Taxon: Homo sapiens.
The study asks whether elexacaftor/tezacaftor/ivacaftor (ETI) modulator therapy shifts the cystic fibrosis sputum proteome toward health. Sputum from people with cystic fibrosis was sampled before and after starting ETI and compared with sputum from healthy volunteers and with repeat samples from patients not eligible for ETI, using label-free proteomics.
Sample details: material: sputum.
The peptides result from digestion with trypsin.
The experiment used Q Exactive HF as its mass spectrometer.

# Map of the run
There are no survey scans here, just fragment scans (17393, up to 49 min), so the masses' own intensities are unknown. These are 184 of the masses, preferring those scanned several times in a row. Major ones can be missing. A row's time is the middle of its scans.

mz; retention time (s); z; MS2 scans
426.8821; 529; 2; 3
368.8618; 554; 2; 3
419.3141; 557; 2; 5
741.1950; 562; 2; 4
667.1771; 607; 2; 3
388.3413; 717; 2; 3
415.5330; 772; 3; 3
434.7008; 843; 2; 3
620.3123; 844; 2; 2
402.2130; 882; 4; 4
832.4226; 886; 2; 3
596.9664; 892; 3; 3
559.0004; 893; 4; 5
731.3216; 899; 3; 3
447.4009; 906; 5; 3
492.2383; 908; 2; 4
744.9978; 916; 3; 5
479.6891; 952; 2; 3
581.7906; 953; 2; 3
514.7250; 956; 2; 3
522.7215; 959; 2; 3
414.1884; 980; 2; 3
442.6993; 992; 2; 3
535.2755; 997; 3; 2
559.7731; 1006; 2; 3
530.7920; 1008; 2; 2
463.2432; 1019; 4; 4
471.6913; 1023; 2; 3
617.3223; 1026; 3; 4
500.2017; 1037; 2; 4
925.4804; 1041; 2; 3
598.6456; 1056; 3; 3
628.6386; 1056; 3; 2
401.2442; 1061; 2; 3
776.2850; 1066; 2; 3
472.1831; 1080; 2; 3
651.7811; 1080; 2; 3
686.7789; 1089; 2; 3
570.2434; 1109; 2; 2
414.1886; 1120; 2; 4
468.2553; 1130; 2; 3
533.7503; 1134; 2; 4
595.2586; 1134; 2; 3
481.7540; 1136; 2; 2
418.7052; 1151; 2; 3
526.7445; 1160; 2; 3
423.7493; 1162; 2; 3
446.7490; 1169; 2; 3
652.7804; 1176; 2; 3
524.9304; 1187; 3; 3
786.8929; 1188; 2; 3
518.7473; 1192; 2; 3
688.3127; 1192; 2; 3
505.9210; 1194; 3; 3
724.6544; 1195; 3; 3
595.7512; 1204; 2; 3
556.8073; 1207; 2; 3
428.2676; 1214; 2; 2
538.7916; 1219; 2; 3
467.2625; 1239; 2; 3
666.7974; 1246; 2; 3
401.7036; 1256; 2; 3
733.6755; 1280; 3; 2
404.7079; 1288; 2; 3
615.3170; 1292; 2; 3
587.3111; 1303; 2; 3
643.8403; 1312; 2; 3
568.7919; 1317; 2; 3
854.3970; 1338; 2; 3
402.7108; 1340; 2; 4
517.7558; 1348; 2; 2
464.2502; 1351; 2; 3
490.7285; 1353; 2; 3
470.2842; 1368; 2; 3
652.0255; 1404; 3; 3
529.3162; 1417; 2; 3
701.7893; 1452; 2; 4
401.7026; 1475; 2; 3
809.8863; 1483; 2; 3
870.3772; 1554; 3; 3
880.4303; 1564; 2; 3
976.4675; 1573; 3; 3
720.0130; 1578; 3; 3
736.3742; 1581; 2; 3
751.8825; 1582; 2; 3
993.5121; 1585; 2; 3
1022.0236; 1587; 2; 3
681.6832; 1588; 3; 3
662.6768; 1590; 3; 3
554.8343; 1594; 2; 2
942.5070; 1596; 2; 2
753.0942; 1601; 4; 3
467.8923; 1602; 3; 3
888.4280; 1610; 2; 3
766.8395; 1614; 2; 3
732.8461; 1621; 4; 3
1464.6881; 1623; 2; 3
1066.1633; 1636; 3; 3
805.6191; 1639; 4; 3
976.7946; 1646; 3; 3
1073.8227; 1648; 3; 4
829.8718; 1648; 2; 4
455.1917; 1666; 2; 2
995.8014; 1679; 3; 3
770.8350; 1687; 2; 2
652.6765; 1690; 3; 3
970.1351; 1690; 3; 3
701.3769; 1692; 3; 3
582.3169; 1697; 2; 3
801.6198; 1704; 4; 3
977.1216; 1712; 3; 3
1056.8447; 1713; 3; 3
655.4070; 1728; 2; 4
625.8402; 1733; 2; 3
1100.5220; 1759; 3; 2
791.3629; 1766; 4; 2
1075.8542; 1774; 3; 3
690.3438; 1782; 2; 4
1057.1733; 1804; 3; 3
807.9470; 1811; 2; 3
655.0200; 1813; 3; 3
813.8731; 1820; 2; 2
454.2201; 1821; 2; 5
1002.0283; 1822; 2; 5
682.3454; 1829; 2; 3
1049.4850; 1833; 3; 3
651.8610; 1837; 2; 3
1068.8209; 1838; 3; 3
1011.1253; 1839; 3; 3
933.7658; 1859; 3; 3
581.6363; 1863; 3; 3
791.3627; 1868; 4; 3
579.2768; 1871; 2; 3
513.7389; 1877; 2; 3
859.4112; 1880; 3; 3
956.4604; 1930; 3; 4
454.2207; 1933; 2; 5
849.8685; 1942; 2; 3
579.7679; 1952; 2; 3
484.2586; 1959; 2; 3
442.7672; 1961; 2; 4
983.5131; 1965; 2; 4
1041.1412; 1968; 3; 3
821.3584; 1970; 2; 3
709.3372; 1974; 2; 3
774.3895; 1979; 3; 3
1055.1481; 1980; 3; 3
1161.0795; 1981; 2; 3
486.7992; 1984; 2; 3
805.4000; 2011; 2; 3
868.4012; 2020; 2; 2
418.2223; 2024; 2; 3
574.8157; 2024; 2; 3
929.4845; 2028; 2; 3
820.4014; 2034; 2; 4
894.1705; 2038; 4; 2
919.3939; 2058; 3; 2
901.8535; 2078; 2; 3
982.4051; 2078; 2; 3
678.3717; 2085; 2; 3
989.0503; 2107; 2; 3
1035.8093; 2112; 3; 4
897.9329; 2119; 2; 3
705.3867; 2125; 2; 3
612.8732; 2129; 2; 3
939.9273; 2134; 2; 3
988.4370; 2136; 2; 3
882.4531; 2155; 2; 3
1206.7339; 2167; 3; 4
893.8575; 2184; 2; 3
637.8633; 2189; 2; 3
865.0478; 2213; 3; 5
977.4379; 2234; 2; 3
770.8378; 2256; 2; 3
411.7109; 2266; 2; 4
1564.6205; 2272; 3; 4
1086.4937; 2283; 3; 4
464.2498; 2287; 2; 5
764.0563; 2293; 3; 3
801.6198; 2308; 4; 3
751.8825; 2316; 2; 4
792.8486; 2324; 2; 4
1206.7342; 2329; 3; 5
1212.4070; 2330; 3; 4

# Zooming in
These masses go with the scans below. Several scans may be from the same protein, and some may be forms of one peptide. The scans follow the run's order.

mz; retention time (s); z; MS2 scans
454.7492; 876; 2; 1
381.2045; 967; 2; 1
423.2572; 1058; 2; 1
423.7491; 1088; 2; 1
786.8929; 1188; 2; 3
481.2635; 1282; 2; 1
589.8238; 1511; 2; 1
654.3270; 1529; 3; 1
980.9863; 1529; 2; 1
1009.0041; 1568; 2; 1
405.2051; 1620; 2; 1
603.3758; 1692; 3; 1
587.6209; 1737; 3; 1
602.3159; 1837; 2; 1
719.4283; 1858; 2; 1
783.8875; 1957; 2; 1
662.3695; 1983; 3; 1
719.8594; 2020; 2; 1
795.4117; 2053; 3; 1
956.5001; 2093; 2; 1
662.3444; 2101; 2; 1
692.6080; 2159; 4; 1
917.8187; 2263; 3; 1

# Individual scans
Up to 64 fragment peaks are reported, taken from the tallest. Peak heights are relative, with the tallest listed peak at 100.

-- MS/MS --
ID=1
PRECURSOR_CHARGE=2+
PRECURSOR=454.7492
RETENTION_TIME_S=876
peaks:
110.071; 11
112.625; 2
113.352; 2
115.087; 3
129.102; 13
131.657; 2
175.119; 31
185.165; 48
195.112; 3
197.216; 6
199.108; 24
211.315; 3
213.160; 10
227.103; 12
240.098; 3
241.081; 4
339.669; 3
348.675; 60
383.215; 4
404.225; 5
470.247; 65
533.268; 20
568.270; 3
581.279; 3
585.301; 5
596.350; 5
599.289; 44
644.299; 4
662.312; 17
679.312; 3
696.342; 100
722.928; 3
Peptide call: VLPESAHR
Match confidence: 99%
Protein: BPI fold-containing family B member 1 (BPIFB1, Q8TDL5)
Ion assignments: 110.071 (imm H); 175.119 (y1); 185.165 (a2); 199.108 (internal PE-CO); 213.160 (b2); 227.103 (internal PE); 339.669 (y6-H2O 2+); 348.675 (y6 2+); 383.215 (y3); 470.247 (y4); 581.279 (y5-H2O); 599.289 (y5); 679.312 (y6-NH3); 696.342 (y6)

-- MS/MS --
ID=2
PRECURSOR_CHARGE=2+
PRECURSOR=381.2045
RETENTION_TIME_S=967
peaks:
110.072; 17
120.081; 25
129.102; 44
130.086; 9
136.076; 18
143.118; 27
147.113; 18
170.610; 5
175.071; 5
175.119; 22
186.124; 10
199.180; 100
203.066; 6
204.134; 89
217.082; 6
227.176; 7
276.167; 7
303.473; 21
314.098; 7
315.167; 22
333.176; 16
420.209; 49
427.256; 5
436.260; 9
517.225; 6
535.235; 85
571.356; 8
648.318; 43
Peptide call: LLDSQ[+0.9840]GK
Match confidence: 99%
Protein: BPI fold-containing family B member 1 (BPIFB1, Q8TDL5) (or a close relative)
Ion assignments: 129.102 (y1-H2O); 130.086 (y1-NH3); 147.113 (y1); 175.071 (internal DS-CO); 186.124 (y2-H2O); 199.180 (a2); 203.066 (internal DS); 204.134 (y2); 217.082 (internal SQ[+0.9840]); 227.176 (b2); 315.167 (y3-H2O); 333.176 (y3); 420.209 (y4); 517.225 (y5-H2O); 535.235 (y5); 648.318 (y6)

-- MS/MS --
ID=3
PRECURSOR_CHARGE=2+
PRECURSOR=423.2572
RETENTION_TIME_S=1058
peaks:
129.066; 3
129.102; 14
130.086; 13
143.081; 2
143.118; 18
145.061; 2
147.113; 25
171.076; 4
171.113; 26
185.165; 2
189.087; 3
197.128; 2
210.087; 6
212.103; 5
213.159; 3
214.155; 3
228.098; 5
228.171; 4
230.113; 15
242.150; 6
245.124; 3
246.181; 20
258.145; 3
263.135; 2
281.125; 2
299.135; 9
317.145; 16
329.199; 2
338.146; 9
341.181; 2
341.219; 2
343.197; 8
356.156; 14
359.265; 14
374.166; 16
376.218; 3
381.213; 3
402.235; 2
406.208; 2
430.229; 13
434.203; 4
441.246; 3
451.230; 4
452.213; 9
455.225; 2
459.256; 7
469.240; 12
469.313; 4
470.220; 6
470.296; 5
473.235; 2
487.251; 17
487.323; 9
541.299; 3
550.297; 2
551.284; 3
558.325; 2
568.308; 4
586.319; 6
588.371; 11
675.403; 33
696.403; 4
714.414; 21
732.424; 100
Peptide call: LGSTQIVK
Match confidence: 99%
Protein: BPI fold-containing family B member 1 (BPIFB1, Q8TDL5)
Ion assignments: 129.102 (y1-H2O); 130.086 (y1-NH3); 143.118 (a2); 145.061 (internal GS); 147.113 (y1); 171.076 (internal ST-H2O); 171.113 (b2); 185.165 (internal IV-CO); 189.087 (internal ST); 212.103 (internal TQ-H2O); 213.159 (internal IV); 214.155 (internal QI-CO); 228.171 (y2-H2O); 230.113 (internal TQ); 242.150 (internal QI); 246.181 (y2); 258.145 (b3); 299.135 (internal STQ-H2O); 317.145 (internal STQ); 329.199 (y6-H2O 2+); 341.181 (b4-H2O); 341.219 (internal QIV); 343.197 (internal TQI); 359.265 (y3); 374.166 (internal GSTQ); 430.229 (internal STQI); 459.256 (a5); 469.240 (b5-H2O); 469.313 (y4-H2O); 470.220 (b5-NH3); 470.296 (y4-NH3); 487.251 (b5); 487.323 (y4); 588.371 (y5); 675.403 (y6); 714.414 (y7-H2O); 732.424 (y7)

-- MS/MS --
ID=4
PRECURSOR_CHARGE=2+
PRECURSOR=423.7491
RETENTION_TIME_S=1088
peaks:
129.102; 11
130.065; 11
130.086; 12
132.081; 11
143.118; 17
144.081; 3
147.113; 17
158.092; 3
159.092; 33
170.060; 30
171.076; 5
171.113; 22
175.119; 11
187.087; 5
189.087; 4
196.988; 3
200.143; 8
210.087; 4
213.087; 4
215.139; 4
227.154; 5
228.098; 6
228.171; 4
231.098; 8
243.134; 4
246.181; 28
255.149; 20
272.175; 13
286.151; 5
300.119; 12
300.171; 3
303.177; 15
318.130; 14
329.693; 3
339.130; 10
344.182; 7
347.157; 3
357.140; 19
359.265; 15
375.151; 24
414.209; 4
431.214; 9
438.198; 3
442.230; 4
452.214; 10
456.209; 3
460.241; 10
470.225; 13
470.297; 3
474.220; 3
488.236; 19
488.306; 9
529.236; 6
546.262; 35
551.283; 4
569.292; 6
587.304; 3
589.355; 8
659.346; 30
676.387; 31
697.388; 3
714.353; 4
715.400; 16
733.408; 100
Compared with scan 3, the neutral mass is about 0.98 Da heavier. Recurring here: that scan's b2, y1, y2 and y3. Shifted by that mass: scan 3's b5 to 488.236, y4 to 488.306, y5 to 589.355, y6 to 676.387, y7 to 733.408.
Peptide call: LGSTQ[+0.9840]IVK
Match confidence: 99%
Protein: BPI fold-containing family B member 1 (BPIFB1, Q8TDL5)
Ion assignments: 129.102 (y1-H2O); 130.086 (y1-NH3); 143.118 (a2); 147.113 (y1); 171.076 (internal ST-H2O); 171.113 (b2); 189.087 (internal ST); 213.087 (internal TQ[+0.9840]-H2O); 215.139 (internal Q[+0.9840]I-CO); 228.171 (y2-H2O); 231.098 (internal TQ[+0.9840]); 243.134 (internal Q[+0.9840]I); 246.181 (y2); 300.119 (internal STQ[+0.9840]-H2O); 318.130 (internal STQ[+0.9840]); 329.693 (y6-H2O 2+); 344.182 (internal TQ[+0.9840]I); 359.265 (y3); 375.151 (internal GSTQ[+0.9840]); 431.214 (internal STQ[+0.9840]I); 460.241 (a5); 470.225 (b5-H2O); 470.297 (y4-H2O); 488.236 (b5); 488.306 (y4); 589.355 (y5); 676.387 (y6); 715.400 (y7-H2O); 733.408 (y7)

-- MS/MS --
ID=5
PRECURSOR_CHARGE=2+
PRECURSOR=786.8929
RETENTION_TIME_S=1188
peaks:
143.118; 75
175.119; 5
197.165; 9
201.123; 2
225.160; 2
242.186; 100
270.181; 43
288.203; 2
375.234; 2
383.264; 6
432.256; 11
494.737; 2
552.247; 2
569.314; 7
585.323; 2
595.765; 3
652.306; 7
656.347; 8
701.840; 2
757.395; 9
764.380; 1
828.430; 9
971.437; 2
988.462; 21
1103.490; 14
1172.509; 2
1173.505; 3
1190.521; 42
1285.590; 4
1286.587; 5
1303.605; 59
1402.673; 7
Peptide call: [+57.0215]-LVLSDC[+57.0215]ATSHGSLR
Match confidence: 80%
Runners-up: other (20%)
Protein: BPI fold-containing family B member 1 (BPIFB1, Q8TDL5), if the peptide is right
Ion assignments: 143.118 (a1); 175.119 (y1); 201.123 (internal LS); 242.186 (a2); 270.181 (b2); 288.203 (y2); 375.234 (y3); 383.264 (b3); 432.256 (y4); 494.737 (y9 2+); 552.247 (y10 2+); 569.314 (y5); 585.323 (b5); 595.765 (y11 2+); 652.306 (y12 2+); 656.347 (y6); 701.840 (y13 2+); 757.395 (y7); 828.430 (y8); 971.437 (y9-NH3); 988.462 (y9); 1103.490 (y10); 1172.509 (y11-H2O); 1173.505 (y11-NH3); 1190.521 (y11); 1285.590 (b12); 1286.587 (y12-NH3); 1303.605 (y12); 1402.673 (y13)

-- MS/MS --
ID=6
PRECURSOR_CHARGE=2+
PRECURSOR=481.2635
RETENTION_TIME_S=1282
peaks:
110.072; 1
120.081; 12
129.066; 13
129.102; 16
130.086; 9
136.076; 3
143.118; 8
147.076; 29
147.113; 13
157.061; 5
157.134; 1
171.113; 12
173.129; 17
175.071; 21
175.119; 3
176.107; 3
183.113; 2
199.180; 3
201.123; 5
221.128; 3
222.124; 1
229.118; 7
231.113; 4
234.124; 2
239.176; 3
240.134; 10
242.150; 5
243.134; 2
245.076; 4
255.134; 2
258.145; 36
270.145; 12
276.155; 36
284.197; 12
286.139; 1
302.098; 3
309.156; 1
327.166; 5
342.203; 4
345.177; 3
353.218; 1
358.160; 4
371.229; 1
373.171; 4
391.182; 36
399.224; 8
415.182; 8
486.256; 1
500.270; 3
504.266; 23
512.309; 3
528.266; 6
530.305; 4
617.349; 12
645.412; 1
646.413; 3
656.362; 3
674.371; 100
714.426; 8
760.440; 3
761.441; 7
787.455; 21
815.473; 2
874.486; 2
Peptide call: SSIGLIN[+0.9840]EK
Match confidence: 99%
Protein: BPI fold-containing family B member 1 (BPIFB1, Q8TDL5)
Ion assignments: 129.102 (y1-H2O); 130.086 (y1-NH3); 143.118 (internal IG-CO); 147.076 (a2); 147.113 (y1); 157.061 (b2-H2O); 171.113 (internal IG); 173.129 (internal SI-CO); 175.071 (b2); 183.113 (internal SI-H2O); 201.123 (internal SI); 229.118 (internal IN[+0.9840]); 245.076 (internal N[+0.9840]E); 258.145 (y2-H2O); 270.145 (b3-H2O); 276.155 (y2); 284.197 (internal IGL); 327.166 (b4-H2O); 342.203 (internal LIN[+0.9840]); 345.177 (b4); 358.160 (internal IN[+0.9840]E); 371.229 (internal SIGL); 373.171 (y3-H2O); 391.182 (y3); 399.224 (internal GLIN[+0.9840]); 486.256 (y4-H2O); 504.266 (y4); 617.349 (y5); 656.362 (y6-H2O); 674.371 (y6); 787.455 (y7); 874.486 (y8)

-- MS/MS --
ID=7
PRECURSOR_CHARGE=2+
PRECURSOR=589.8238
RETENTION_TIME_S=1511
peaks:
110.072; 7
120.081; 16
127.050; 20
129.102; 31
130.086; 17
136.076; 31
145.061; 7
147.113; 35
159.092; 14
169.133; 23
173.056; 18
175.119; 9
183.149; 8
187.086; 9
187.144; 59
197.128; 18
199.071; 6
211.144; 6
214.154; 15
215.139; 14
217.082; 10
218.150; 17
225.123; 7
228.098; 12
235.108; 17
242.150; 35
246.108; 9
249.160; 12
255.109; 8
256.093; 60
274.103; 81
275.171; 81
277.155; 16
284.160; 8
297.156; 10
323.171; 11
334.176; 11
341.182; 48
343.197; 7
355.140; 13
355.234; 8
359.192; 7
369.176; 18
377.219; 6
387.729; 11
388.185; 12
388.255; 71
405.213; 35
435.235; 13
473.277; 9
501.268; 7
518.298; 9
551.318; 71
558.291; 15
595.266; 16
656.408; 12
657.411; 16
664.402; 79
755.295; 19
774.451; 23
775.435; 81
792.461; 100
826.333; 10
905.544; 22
Peptide call: GDTIQLYLGAK
Match confidence: 99%
Protein: BPI fold-containing family B member 1 (BPIFB1, Q8TDL5)
Ion assignments: 129.102 (y1-H2O); 130.086 (y1-NH3); 136.076 (imm Y); 145.061 (a2); 147.113 (y1); 173.056 (b2); 187.144 (internal TI-CO); 197.128 (internal TI-H2O); 199.071 (internal DT-H2O); 214.154 (internal IQ-CO); 215.139 (internal TI); 217.082 (internal DT); 218.150 (y2); 242.150 (internal IQ); 246.108 (a3); 249.160 (internal LY-CO); 256.093 (b3-H2O); 274.103 (b3); 275.171 (y3); 277.155 (internal LY); 334.176 (internal YLG); 343.197 (internal TIQ); 355.234 (internal IQL); 369.176 (b4-H2O); 388.255 (y4); 405.213 (internal QLY); 518.298 (internal IQLY); 551.318 (y5); 664.402 (y6); 775.435 (y7-NH3); 792.461 (y7); 905.544 (y8)

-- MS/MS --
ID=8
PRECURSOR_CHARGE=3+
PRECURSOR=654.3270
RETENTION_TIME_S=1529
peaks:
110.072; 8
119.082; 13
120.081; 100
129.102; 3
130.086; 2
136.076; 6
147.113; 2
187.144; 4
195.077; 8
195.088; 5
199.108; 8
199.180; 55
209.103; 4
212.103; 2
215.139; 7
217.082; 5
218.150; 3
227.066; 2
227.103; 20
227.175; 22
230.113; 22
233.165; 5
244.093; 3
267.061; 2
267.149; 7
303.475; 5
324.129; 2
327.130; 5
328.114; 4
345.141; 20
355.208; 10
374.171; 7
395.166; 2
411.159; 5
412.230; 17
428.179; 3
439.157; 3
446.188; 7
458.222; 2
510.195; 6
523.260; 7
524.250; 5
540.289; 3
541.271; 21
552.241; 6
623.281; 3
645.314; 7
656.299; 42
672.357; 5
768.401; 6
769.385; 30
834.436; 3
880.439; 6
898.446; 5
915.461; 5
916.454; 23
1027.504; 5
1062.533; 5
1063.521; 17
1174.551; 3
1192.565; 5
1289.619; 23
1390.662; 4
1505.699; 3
Peptide call: ILTQDTPEFFIDQ[+0.9840]GHAK
Match confidence: 98%
Protein: BPI fold-containing family B member 1 (BPIFB1, Q8TDL5)
Ion assignments: 110.072 (imm H); 120.081 (imm F); 129.102 (y1-H2O); 130.086 (y1-NH3); 147.113 (y1); 187.144 (internal LT-CO); 195.088 (internal GH); 199.108 (internal TP); 199.180 (a2); 209.103 (internal HA); 212.103 (internal TQ-H2O); 215.139 (internal LT); 217.082 (internal DT); 218.150 (y2); 227.103 (internal PE); 227.175 (b2); 230.113 (internal TQ); 244.093 (internal QD); 324.129 (internal Q[+0.9840]GH); 327.130 (internal TQD-H2O); 345.141 (internal TQD); 355.208 (y3); 374.171 (internal PEF); 395.166 (internal Q[+0.9840]GHA); 412.230 (y4); 439.157 (internal DQ[+0.9840]GH); 446.188 (internal TQDT); 458.222 (internal LTQD); 523.260 (y9-H2O 2+); 524.250 (y5-NH3); 541.271 (y5); 645.314 (y11 2+); 656.299 (y6); 672.357 (b6); 769.385 (y7); 880.439 (b8-H2O); 898.446 (b8); 916.454 (y8); 1027.504 (b9-H2O); 1063.521 (y9); 1174.551 (y10-H2O); 1289.619 (y11); 1390.662 (y12); 1505.699 (y13)

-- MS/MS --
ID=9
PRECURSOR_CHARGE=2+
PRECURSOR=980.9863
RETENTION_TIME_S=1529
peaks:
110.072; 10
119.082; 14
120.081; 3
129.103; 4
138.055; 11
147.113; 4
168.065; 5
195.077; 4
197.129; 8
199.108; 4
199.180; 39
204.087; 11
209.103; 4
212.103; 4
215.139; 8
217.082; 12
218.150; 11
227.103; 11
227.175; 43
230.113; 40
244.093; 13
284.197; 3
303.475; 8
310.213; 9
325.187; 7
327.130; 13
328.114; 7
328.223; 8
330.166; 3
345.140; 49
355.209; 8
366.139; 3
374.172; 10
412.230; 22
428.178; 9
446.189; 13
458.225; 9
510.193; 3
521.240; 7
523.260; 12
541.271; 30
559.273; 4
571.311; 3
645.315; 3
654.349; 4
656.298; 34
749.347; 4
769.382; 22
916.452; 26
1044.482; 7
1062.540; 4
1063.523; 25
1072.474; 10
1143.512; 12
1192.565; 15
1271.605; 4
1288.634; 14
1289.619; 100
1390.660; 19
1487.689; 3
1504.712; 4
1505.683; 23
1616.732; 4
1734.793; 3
Same neutral mass as scan 8, in a different charge state and at about the same time. The peaks in common include that scan's y6, y7, y8, y9, y11, y11 2+, y12 and y13.
Peptide call: ILTQDTPEFFIDQ[+0.9840]GHAK
Match confidence: 99%
Protein: BPI fold-containing family B member 1 (BPIFB1, Q8TDL5)
Ion assignments: 110.072 (imm H); 120.081 (imm F); 129.103 (y1-H2O); 147.113 (y1); 197.129 (internal LT-H2O); 199.108 (internal TP); 199.180 (a2); 209.103 (internal HA); 212.103 (internal TQ-H2O); 215.139 (internal LT); 217.082 (internal DT); 218.150 (y2); 227.103 (internal PE); 227.175 (b2); 230.113 (internal TQ); 244.093 (internal QD); 310.213 (b3-H2O); 327.130 (internal TQD-H2O); 328.223 (b3); 345.140 (internal TQD); 355.209 (y3); 374.172 (internal PEF); 412.230 (y4); 446.189 (internal TQDT); 458.225 (internal LTQD); 521.240 (internal PEFF); 523.260 (y9-H2O 2+); 541.271 (y5); 571.311 (b5); 645.315 (y11 2+); 654.349 (b6-H2O); 656.298 (y6); 749.347 (internal PEFFID); 769.382 (y7); 916.452 (y8); 1063.523 (y9); 1271.605 (y11-H2O); 1288.634 (b11-NH3); 1289.619 (y11); 1390.660 (y12); 1487.689 (y13-H2O); 1505.683 (y13); 1616.732 (y14-NH3); 1734.793 (y15)

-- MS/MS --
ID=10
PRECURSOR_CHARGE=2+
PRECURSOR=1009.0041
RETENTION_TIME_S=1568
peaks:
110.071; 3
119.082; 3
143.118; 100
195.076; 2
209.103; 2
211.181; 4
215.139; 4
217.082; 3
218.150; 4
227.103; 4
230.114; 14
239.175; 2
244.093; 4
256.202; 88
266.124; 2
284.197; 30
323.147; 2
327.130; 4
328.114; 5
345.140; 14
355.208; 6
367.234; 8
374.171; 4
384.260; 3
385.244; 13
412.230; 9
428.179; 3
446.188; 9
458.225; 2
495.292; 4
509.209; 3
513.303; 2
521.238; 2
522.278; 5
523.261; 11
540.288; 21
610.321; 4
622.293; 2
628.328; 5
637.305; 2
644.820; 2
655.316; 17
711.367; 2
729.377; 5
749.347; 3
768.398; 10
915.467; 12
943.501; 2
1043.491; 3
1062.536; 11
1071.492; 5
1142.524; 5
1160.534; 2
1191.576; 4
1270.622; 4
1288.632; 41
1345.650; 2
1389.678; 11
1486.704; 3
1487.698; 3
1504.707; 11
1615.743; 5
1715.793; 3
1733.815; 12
Compared with scan 8, this peptide measures about 56.03 Da heavier. The peaks in common include scan 8's y2, y3 and y4.
Peptide call: [+57.0215]-ILTQDTPEFFIDQGHAK
Match confidence: 70%
Runners-up: other (30%)
Protein: BPI fold-containing family B member 1 (BPIFB1, Q8TDL5), if the peptide is right
Ion assignments: 110.071 (imm H); 143.118 (a1); 209.103 (internal HA); 215.139 (internal LT); 217.082 (internal DT); 218.150 (y2); 227.103 (internal PE); 230.114 (internal TQ); 244.093 (internal QD); 256.202 (a2); 266.124 (internal GHA); 284.197 (b2); 323.147 (internal QGH); 327.130 (internal TQD-H2O); 345.140 (internal TQD); 355.208 (y3); 367.234 (b3-H2O); 374.171 (internal PEF); 385.244 (b3); 412.230 (y4); 446.188 (internal TQDT); 458.225 (internal LTQD); 495.292 (b4-H2O); 513.303 (b4); 521.238 (internal PEFF); 523.261 (y5-NH3); 540.288 (y5); 610.321 (b5-H2O); 628.328 (b5); 637.305 (y6-H2O); 644.820 (y11 2+); 655.316 (y6); 711.367 (b6-H2O); 729.377 (b6); 749.347 (internal PEFFID); 768.398 (y7); 915.467 (y8); 1062.536 (y9); 1191.576 (y10); 1270.622 (y11-H2O); 1288.632 (y11); 1389.678 (y12); 1486.704 (y13-H2O); 1487.698 (y13-H2O iso1); 1504.707 (y13); 1615.743 (y14-NH3); 1715.793 (y15-H2O); 1733.815 (y15)

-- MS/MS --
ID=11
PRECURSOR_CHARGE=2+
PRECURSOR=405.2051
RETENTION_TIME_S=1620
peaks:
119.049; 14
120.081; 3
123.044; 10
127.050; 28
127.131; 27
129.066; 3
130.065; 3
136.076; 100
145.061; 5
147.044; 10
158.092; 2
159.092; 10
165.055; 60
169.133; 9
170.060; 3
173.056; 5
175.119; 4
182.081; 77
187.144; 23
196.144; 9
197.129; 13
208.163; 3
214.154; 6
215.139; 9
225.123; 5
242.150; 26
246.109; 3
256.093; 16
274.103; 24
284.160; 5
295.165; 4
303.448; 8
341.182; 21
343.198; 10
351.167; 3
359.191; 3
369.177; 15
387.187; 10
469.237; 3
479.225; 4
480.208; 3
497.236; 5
Against scan 7, this peptide measures about 369.24 Da lighter. Recurring here: that scan's b2 and b3. Shifted by that mass: that scan's y5 to 182.081 (y1 here), y6 to 295.165 (y2 here).
Peptide call: GDTIQLY
Match confidence: 98%
Protein: BPI fold-containing family B member 1 (BPIFB1, Q8TDL5)
Ion assignments: 136.076 (imm Y); 145.061 (a2); 173.056 (b2); 182.081 (y1); 187.144 (internal TI-CO); 197.129 (internal TI-H2O); 214.154 (internal IQ-CO); 215.139 (internal TI); 242.150 (internal IQ); 246.109 (a3); 256.093 (b3-H2O); 274.103 (b3); 295.165 (y2); 343.198 (internal TIQ); 359.191 (a4); 369.177 (b4-H2O); 387.187 (b4); 497.236 (b5-H2O)

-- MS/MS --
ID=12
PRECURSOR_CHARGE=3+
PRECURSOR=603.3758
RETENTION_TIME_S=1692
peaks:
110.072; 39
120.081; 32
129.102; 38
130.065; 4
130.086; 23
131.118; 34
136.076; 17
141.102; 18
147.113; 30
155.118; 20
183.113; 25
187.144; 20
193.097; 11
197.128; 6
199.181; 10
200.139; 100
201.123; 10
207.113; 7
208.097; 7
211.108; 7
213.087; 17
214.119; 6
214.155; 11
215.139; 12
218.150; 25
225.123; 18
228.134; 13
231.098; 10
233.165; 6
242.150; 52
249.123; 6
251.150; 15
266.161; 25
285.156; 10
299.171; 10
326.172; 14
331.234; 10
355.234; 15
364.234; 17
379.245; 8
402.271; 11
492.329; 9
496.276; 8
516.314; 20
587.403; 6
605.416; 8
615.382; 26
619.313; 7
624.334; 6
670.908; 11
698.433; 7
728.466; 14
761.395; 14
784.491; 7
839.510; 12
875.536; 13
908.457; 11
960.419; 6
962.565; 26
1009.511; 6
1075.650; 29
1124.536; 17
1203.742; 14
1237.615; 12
Peptide call: IQLLHKLSFLVNALAK
Match confidence: 99%
Protein: BPI fold-containing family B member 1 (BPIFB1, Q8TDL5)
Ion assignments: 110.072 (imm H); 120.081 (imm F); 129.102 (y1-H2O); 130.086 (y1-NH3); 147.113 (y1); 200.139 (y2-H2O); 201.123 (y2-NH3); 214.119 (internal VN); 214.155 (a2); 218.150 (y2); 225.123 (b2-NH3); 242.150 (b2); 251.150 (internal LH); 266.161 (internal HK); 285.156 (internal VNA); 299.171 (internal NAL); 331.234 (y3); 355.234 (b3); 364.234 (internal LLH); 379.245 (internal LHK); 402.271 (y4); 492.329 (internal LLHK); 516.314 (y5); 615.382 (y6); 670.908 (y12 2+); 728.466 (y7); 839.510 (y15-NH3 2+); 875.536 (y8); 962.565 (y9); 1075.650 (y10); 1203.742 (y11)

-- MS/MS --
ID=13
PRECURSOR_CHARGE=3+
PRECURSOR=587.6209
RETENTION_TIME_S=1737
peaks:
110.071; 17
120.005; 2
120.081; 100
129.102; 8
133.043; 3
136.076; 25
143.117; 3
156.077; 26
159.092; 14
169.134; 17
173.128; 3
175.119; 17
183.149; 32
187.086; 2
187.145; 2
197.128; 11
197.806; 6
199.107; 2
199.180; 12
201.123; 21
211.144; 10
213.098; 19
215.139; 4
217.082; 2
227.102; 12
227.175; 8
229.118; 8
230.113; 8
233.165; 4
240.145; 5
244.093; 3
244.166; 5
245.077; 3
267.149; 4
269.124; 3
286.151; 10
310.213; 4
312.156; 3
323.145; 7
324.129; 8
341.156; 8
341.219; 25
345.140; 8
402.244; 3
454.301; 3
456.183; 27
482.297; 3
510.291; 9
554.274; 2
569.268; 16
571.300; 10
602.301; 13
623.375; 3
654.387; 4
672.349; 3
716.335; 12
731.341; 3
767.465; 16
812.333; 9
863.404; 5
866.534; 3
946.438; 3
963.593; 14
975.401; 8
Against scan 9, this peptide measures about 200.12 Da lighter. Recurring here: that scan's b2. Shifted by that mass: scan 9's y5 to 341.156 (y3 here), y6 to 456.183 (y4 here), y7 to 569.268 (y5 here), y8 to 716.335 (y6 here), y9 to 863.404 (y7 here).
Peptide call: ILTQDTPEFFIDQGH
Match confidence: 99%
Protein: BPI fold-containing family B member 1 (BPIFB1, Q8TDL5)
Ion assignments: 110.071 (imm H); 120.081 (imm F); 156.077 (y1); 187.145 (internal LT-CO); 197.128 (internal LT-H2O); 199.107 (internal TP); 199.180 (a2); 201.123 (internal ID-CO); 213.098 (y2); 215.139 (internal LT); 217.082 (internal DT); 227.102 (internal PE); 227.175 (b2); 229.118 (internal ID); 230.113 (internal TQ); 244.093 (internal QD); 310.213 (b3-H2O); 323.145 (y3-H2O); 324.129 (y3-NH3); 341.156 (y3); 345.140 (internal TQD); 456.183 (y4); 569.268 (y5); 672.349 (b6); 716.335 (y6); 863.404 (y7)

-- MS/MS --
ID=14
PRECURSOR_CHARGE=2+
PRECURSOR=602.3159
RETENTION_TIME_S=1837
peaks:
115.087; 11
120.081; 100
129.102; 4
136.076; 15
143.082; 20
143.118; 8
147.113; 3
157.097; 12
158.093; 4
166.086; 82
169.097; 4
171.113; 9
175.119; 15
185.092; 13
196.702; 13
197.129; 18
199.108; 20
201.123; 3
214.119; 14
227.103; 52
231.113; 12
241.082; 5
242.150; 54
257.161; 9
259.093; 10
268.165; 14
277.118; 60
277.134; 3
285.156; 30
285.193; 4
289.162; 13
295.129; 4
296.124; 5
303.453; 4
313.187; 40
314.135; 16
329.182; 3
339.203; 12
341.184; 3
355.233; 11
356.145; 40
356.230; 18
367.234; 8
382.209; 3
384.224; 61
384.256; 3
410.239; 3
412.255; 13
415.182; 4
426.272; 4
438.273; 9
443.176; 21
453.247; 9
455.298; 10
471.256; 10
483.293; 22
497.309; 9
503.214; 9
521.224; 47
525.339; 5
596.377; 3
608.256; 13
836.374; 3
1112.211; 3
Peptide call: AAVAAVLSPEEF
Match confidence: 99%
Protein: BPI fold-containing family B member 1 (BPIFB1, Q8TDL5)
Ion assignments: 115.087 (a2); 120.081 (imm F); 143.082 (b2); 143.118 (internal AV-CO); 157.097 (internal SP-CO); 166.086 (y1); 171.113 (internal AV); 185.092 (internal SP); 199.108 (internal PE-CO); 201.123 (internal LS); 227.103 (internal PE); 241.082 (internal EE-H2O); 242.150 (b3); 259.093 (internal EE); 277.118 (y2-H2O); 285.193 (a4); 295.129 (y2); 296.124 (internal SPE-H2O); 313.187 (b4); 314.135 (internal SPE); 355.233 (internal AAVL); 356.145 (internal PEE); 356.230 (a5); 384.224 (b5); 443.176 (internal SPEE); 455.298 (a6); 483.293 (b6); 503.214 (y4-H2O); 521.224 (y4); 596.377 (b7); 608.256 (y5)

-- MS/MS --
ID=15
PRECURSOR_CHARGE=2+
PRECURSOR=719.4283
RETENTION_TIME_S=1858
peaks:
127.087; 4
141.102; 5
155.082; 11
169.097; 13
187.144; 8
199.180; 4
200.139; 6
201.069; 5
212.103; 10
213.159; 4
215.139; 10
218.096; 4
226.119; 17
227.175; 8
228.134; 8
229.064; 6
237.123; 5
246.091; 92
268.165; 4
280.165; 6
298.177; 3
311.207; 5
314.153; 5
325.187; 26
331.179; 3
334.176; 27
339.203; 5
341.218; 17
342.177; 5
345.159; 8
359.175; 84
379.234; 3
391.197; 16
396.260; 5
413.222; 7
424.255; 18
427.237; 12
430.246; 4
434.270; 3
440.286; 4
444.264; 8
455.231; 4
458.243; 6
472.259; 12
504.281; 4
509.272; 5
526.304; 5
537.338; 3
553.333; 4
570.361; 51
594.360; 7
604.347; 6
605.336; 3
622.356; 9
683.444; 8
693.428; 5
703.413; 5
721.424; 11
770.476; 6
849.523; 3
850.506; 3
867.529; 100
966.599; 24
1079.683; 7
Peptide call: MNLLVPSLPNLVK
Match confidence: 99%
Protein: BPI fold-containing family B member 1 (BPIFB1, Q8TDL5)
Ion assignments: 199.180 (internal LL-CO); 200.139 (internal NL-CO); 212.103 (internal PN); 213.159 (internal LV); 218.096 (a2); 227.175 (internal LL); 228.134 (internal NL); 229.064 (b2-NH3); 246.091 (b2); 280.165 (internal PSL-H2O); 298.177 (internal PSL); 325.187 (internal LPN); 331.179 (a3); 341.218 (internal NLL); 359.175 (b3); 424.255 (internal PNLV); 434.270 (y8 2+); 440.286 (internal NLLV); 444.264 (a4); 455.231 (b4-NH3); 472.259 (b4); 509.272 (internal PSLPN); 553.333 (y5-NH3); 570.361 (y5); 622.356 (internal PSLPNL); 683.444 (y6); 770.476 (y7); 849.523 (y8-H2O); 850.506 (y8-NH3); 867.529 (y8); 966.599 (y9); 1079.683 (y10)

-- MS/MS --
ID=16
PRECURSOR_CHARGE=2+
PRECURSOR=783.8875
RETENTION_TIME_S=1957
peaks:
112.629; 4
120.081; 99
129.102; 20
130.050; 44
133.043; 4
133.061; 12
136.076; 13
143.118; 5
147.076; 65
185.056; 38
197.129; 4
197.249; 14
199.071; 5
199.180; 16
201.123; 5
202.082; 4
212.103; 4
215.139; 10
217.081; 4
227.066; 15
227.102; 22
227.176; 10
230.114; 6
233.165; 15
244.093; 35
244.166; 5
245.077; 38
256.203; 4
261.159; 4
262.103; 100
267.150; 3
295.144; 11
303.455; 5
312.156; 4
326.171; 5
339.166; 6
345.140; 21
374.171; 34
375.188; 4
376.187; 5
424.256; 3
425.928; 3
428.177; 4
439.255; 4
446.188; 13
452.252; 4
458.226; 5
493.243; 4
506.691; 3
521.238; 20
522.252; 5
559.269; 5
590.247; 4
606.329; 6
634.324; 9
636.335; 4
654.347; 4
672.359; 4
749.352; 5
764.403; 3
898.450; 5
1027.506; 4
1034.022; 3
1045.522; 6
Relative to scan 13, this peptide measures about 194.08 Da lighter. The peaks in common include that scan's b2 and b6. Shifted by that mass: that scan's y3 to 147.076 (y1 here), y4 to 262.103 (y2 here), y5 to 375.188 (y3 here), y6 to 522.252 (y4 here).
Peptide call: ILTQDTPEFFIDQ
Match confidence: 99%
Protein: BPI fold-containing family B member 1 (BPIFB1, Q8TDL5)
Ion assignments: 120.081 (imm F); 130.050 (y1-NH3); 147.076 (y1); 197.129 (internal LT-H2O); 199.071 (internal DT-H2O); 199.180 (a2); 212.103 (internal TQ-H2O); 215.139 (internal LT); 217.081 (internal DT); 227.102 (internal PE); 227.176 (b2); 230.114 (internal TQ); 233.165 (internal FI-CO); 244.093 (y2-H2O); 245.077 (y2-NH3); 261.159 (internal FI); 262.103 (y2); 267.150 (internal FF-CO); 295.144 (internal FF); 345.140 (internal TQD); 374.171 (internal PEF); 375.188 (y3); 376.187 (internal FID); 439.255 (b4-NH3); 446.188 (internal TQDT); 458.226 (internal LTQD); 521.238 (internal PEFF); 522.252 (y4); 634.324 (internal PEFFI); 654.347 (b6-H2O); 672.359 (b6); 749.352 (internal PEFFID); 898.450 (b8); 1027.506 (b9-H2O); 1045.522 (b9)

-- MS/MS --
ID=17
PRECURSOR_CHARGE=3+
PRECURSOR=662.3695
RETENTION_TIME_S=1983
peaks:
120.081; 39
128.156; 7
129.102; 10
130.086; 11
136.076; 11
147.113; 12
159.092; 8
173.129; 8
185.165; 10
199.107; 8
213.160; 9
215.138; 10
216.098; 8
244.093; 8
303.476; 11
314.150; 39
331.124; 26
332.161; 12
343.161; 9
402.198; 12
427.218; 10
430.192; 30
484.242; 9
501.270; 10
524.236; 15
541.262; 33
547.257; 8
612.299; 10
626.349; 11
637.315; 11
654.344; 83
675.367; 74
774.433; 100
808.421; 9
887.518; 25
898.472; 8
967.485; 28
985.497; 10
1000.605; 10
Peptide call: PTLDNIPFSLIVSQDVVK
Match confidence: 99%
Protein: BPI fold-containing family B member 1 (BPIFB1, Q8TDL5)
Ion assignments: 120.081 (imm F); 129.102 (y1-H2O); 130.086 (y1-NH3); 147.113 (y1); 173.129 (y3 2+); 185.165 (internal IV-CO); 199.107 (b2); 213.160 (internal IV); 215.138 (internal TL); 216.098 (internal SQ); 244.093 (internal QD); 314.150 (internal PFS-H2O); 331.124 (internal SQD); 332.161 (internal PFS); 343.161 (internal LDN); 427.218 (b4); 430.192 (internal VSQD); 524.236 (b5-NH3); 541.262 (b5); 626.349 (a6); 637.315 (b6-NH3); 654.344 (b6); 675.367 (y6); 774.433 (y7); 887.518 (y8); 898.472 (b8); 967.485 (b9-H2O); 985.497 (b9); 1000.605 (y9)

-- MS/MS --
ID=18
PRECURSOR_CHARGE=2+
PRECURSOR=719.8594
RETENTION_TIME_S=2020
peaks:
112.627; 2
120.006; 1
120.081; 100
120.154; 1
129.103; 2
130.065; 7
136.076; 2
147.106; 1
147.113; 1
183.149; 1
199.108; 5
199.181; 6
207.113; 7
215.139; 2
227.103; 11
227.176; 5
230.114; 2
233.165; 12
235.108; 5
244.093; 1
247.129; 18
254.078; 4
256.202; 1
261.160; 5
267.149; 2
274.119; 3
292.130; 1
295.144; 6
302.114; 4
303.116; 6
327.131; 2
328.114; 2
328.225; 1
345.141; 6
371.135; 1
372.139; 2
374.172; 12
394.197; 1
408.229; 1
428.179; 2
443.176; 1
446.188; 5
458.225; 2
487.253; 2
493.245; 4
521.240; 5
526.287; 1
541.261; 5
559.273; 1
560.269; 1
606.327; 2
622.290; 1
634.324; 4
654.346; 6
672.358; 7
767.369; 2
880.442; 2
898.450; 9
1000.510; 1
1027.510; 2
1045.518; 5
Relative to scan 16, the neutral mass is about 128.06 Da lighter. Shared peaks include scan 16's b2, b6, b8 and b9. Shifted by that mass: scan 16's y3 to 247.129 (y2 here), y4 to 394.197 (y3 here).
Peptide call: ILTQDTPEFFID
Match confidence: 99%
Protein: BPI fold-containing family B member 1 (BPIFB1, Q8TDL5)
Ion assignments: 120.081 (imm F); 199.108 (internal TP); 199.181 (a2); 215.139 (internal LT); 227.103 (internal PE); 227.176 (b2); 230.114 (internal TQ); 233.165 (internal FI-CO); 244.093 (internal QD); 247.129 (y2); 261.160 (internal FI); 267.149 (internal FF-CO); 295.144 (internal FF); 327.131 (internal TQD-H2O); 328.225 (b3); 345.141 (internal TQD); 374.172 (internal PEF); 394.197 (y3); 408.229 (internal FFI); 443.176 (internal DTPE); 446.188 (internal TQDT); 458.225 (internal LTQD); 521.240 (internal PEFF); 541.261 (y4); 634.324 (internal PEFFI); 654.346 (b6-H2O); 672.358 (b6); 767.369 (y6); 880.442 (b8-H2O); 898.450 (b8); 1027.510 (b9-H2O); 1045.518 (b9)

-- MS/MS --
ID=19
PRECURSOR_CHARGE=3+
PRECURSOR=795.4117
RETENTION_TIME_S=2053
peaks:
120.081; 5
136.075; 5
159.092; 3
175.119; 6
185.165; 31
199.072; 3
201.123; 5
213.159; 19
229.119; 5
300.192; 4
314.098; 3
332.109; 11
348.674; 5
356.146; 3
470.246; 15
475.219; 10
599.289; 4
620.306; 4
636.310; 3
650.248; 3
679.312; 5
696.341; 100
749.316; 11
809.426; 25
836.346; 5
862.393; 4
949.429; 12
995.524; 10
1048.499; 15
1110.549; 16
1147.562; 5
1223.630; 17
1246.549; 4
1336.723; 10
Relative to scan 1, this peptide measures about 1475.73 Da heavier. Recurring here: that scan's b2, y1, y4, y5, y6 and y6 2+.
Peptide call: VLSPEEFM[+15.9949]VLLDSVLPESAHR
Match confidence: 95%
Protein: BPI fold-containing family B member 1 (BPIFB1, Q8TDL5)
Ion assignments: 120.081 (imm F); 175.119 (y1); 185.165 (a2); 201.123 (internal LS); 213.159 (b2); 229.119 (internal LD); 300.192 (b3); 348.674 (y6 2+); 356.146 (internal PEE); 470.246 (y4); 599.289 (y5); 650.248 (internal PEEFM[+15.9949]); 679.312 (y6-NH3); 696.341 (y6); 749.316 (internal PEEFM[+15.9949]V); 809.426 (y7); 949.429 (b8); 995.524 (y9); 1048.499 (b9); 1110.549 (y10); 1223.630 (y11); 1336.723 (y12)

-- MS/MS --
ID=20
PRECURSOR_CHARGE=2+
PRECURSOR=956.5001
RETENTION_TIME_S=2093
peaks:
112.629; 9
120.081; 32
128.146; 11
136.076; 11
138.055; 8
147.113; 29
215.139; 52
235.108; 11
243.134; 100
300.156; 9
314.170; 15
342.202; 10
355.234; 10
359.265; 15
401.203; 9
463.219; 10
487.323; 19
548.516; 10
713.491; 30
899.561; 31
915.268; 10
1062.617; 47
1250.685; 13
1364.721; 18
Peptide call: IEASFNGMYADLLQLVK
Match confidence: 99%
Protein: BPI fold-containing family B member 1 (BPIFB1, Q8TDL5)
Ion assignments: 120.081 (imm F); 136.076 (imm Y); 147.113 (y1); 215.139 (a2); 235.108 (internal SF); 243.134 (b2); 300.156 (internal ADL); 314.170 (b3); 342.202 (internal DLL); 355.234 (internal LLQ); 359.265 (y3); 401.203 (b4); 463.219 (internal YADL); 487.323 (y4); 713.491 (y6); 899.561 (y8); 1062.617 (y9); 1250.685 (y11); 1364.721 (y12)

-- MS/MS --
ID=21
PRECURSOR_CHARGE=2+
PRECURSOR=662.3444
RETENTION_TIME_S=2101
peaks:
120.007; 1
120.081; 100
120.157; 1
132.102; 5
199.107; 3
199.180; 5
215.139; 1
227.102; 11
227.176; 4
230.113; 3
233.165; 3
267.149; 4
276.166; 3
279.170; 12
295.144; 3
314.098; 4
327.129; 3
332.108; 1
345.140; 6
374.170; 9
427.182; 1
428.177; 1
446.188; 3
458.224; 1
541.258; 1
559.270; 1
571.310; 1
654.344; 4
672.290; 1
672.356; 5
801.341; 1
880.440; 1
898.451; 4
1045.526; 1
Compared with scan 18, this peptide measures about 115.03 Da lighter. Shared peaks include scan 18's b2, b6, b8 and b9. Shifted by that mass: scan 18's y2 to 132.102 (y1 here), y3 to 279.170 (y2 here).
Peptide call: ILTQDTPEFFI
Match confidence: 99%
Protein: BPI fold-containing family B member 1 (BPIFB1, Q8TDL5)
Ion assignments: 120.081 (imm F); 132.102 (y1); 199.107 (internal TP); 199.180 (a2); 215.139 (internal LT); 227.102 (internal PE); 227.176 (b2); 230.113 (internal TQ); 267.149 (internal FF-CO); 279.170 (y2); 295.144 (internal FF); 327.129 (internal TQD-H2O); 345.140 (internal TQD); 374.170 (internal PEF); 446.188 (internal TQDT); 458.224 (internal LTQD); 571.310 (b5); 654.344 (b6-H2O); 672.356 (b6); 880.440 (b8-H2O); 898.451 (b8); 1045.526 (b9)

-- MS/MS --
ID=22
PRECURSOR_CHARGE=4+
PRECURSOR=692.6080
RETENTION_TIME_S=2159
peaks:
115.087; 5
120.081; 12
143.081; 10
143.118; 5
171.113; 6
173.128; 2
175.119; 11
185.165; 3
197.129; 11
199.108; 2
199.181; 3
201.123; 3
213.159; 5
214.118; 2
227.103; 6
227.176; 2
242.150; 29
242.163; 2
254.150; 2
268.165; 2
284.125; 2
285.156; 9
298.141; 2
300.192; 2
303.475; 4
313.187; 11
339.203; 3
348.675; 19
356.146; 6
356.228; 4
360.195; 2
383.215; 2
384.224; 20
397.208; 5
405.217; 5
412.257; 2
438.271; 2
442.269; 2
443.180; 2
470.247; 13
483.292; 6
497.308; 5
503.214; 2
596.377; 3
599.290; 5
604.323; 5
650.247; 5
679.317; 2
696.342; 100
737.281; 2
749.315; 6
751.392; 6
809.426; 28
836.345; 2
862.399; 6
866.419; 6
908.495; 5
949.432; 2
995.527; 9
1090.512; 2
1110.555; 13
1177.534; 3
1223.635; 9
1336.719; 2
Against scan 19, this peptide measures about 383.19 Da heavier. The peaks in common include that scan's y5, y6, y6 2+, y7, y9, y10, y11 and y12.
Peptide call: AAVAAVLSPEEFM[+15.9949]VLLDSVLPESAHR
Match confidence: 90%
Protein: BPI fold-containing family B member 1 (BPIFB1, Q8TDL5)
Ion assignments: 115.087 (a2); 120.081 (imm F); 143.081 (b2); 143.118 (internal AV-CO); 171.113 (internal AV); 173.128 (internal LS-CO); 175.119 (y1); 185.165 (internal VL-CO); 199.108 (internal PE-CO); 199.181 (internal LL-CO); 201.123 (internal LS); 213.159 (internal VL); 227.103 (internal PE); 227.176 (internal LL); 242.150 (b3); 300.192 (internal VLS); 313.187 (b4); 348.675 (y6 2+); 356.146 (internal PEE); 356.228 (a5); 360.195 (internal M[+15.9949]VL); 383.215 (y3); 384.224 (b5); 405.217 (y7 2+); 443.180 (internal SPEE); 470.247 (y4); 483.292 (b6); 503.214 (internal PEEF); 596.377 (b7); 599.290 (y5); 650.247 (internal PEEFM[+15.9949]); 679.317 (y6-NH3); 696.342 (y6); 749.315 (internal PEEFM[+15.9949]V); 809.426 (y7); 908.495 (y8); 995.527 (y9); 1110.555 (y10); 1223.635 (y11); 1336.719 (y12)

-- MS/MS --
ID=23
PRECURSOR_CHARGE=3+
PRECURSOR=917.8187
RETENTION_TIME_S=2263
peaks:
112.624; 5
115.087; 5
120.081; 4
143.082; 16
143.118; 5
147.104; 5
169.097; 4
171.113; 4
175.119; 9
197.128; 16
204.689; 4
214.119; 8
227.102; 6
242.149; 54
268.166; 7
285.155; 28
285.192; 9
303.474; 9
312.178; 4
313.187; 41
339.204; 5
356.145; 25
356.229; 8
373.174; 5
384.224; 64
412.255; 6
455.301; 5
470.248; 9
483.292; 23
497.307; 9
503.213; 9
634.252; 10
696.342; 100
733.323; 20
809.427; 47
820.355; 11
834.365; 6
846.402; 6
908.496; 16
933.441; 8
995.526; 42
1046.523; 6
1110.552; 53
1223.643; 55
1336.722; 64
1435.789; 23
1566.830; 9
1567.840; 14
Compared with scan 22, the neutral mass is about 15.97 Da lighter. Shared peaks include scan 22's y4, y6, y7, y8, y9, y10, y11 and y12.
Peptide call: AAVAAVLSPEEFMVLLDSVLPESAHR
Match confidence: 99%
Protein: BPI fold-containing family B member 1 (BPIFB1, Q8TDL5)
Ion assignments: 115.087 (a2); 120.081 (imm F); 143.082 (b2); 143.118 (internal AV-CO); 171.113 (internal AV); 175.119 (y1); 227.102 (internal PE); 242.149 (b3); 285.192 (a4); 312.178 (y2); 313.187 (b4); 356.145 (internal PEE); 356.229 (a5); 384.224 (b5); 455.301 (a6); 470.248 (y4); 483.292 (b6); 503.213 (internal PEEF); 634.252 (internal PEEFM); 696.342 (y6); 733.323 (internal PEEFMV); 809.427 (y7); 908.496 (y8); 995.526 (y9); 1110.552 (y10); 1223.643 (y11); 1336.722 (y12); 1435.789 (y13); 1566.830 (y14); 1567.840 (y14 iso1)

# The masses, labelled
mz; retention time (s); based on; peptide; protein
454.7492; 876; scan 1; VLPESAHR; BPIFB1
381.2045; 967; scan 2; LLDSQ[+0.9840]GK; BPIFB1 (or a close relative)
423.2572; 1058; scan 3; LGSTQIVK; BPIFB1
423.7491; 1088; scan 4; LGSTQ[+0.9840]IVK; BPIFB1
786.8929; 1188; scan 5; [+57.0215]-LVLSDC[+57.0215]ATSHGSLR (uncertain); BPIFB1, if the peptide is right
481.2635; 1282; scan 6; SSIGLIN[+0.9840]EK; BPIFB1
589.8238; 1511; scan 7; GDTIQLYLGAK; BPIFB1
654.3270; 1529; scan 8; ILTQDTPEFFIDQ[+0.9840]GHAK; BPIFB1
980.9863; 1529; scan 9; ILTQDTPEFFIDQ[+0.9840]GHAK; BPIFB1
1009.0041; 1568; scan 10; [+57.0215]-ILTQDTPEFFIDQGHAK (uncertain); BPIFB1, if the peptide is right
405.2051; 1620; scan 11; GDTIQLY; BPIFB1
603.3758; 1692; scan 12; IQLLHKLSFLVNALAK; BPIFB1
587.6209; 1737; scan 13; ILTQDTPEFFIDQGH; BPIFB1
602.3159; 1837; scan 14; AAVAAVLSPEEF; BPIFB1
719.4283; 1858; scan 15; MNLLVPSLPNLVK; BPIFB1
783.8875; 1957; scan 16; ILTQDTPEFFIDQ; BPIFB1
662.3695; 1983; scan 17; PTLDNIPFSLIVSQDVVK; BPIFB1
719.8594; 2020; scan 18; ILTQDTPEFFID; BPIFB1
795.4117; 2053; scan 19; VLSPEEFM[+15.9949]VLLDSVLPESAHR; BPIFB1
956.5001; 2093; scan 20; IEASFNGMYADLLQLVK; BPIFB1
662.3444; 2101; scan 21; ILTQDTPEFFI; BPIFB1
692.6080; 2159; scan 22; AAVAAVLSPEEFM[+15.9949]VLLDSVLPESAHR; BPIFB1
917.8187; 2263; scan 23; AAVAAVLSPEEFMVLLDSVLPESAHR; BPIFB1

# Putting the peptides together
- Scans 1, 2, 3, 4, 6, 7, 8, 9, 11, 12, 13, 14, 15, 16, 17, 18, 19, 20, 21, 22 and 23: 18 peptides of BPI fold-containing family B member 1 (BPIFB1, Q8TDL5). These scans cover residues 167-182, 185-197, 204-220, 241-258, 273-316, 319-327 and 332-356 of its 484 residues. 1 of the peptides could also come from a close relative. Scans 5 and 10 may belong here too.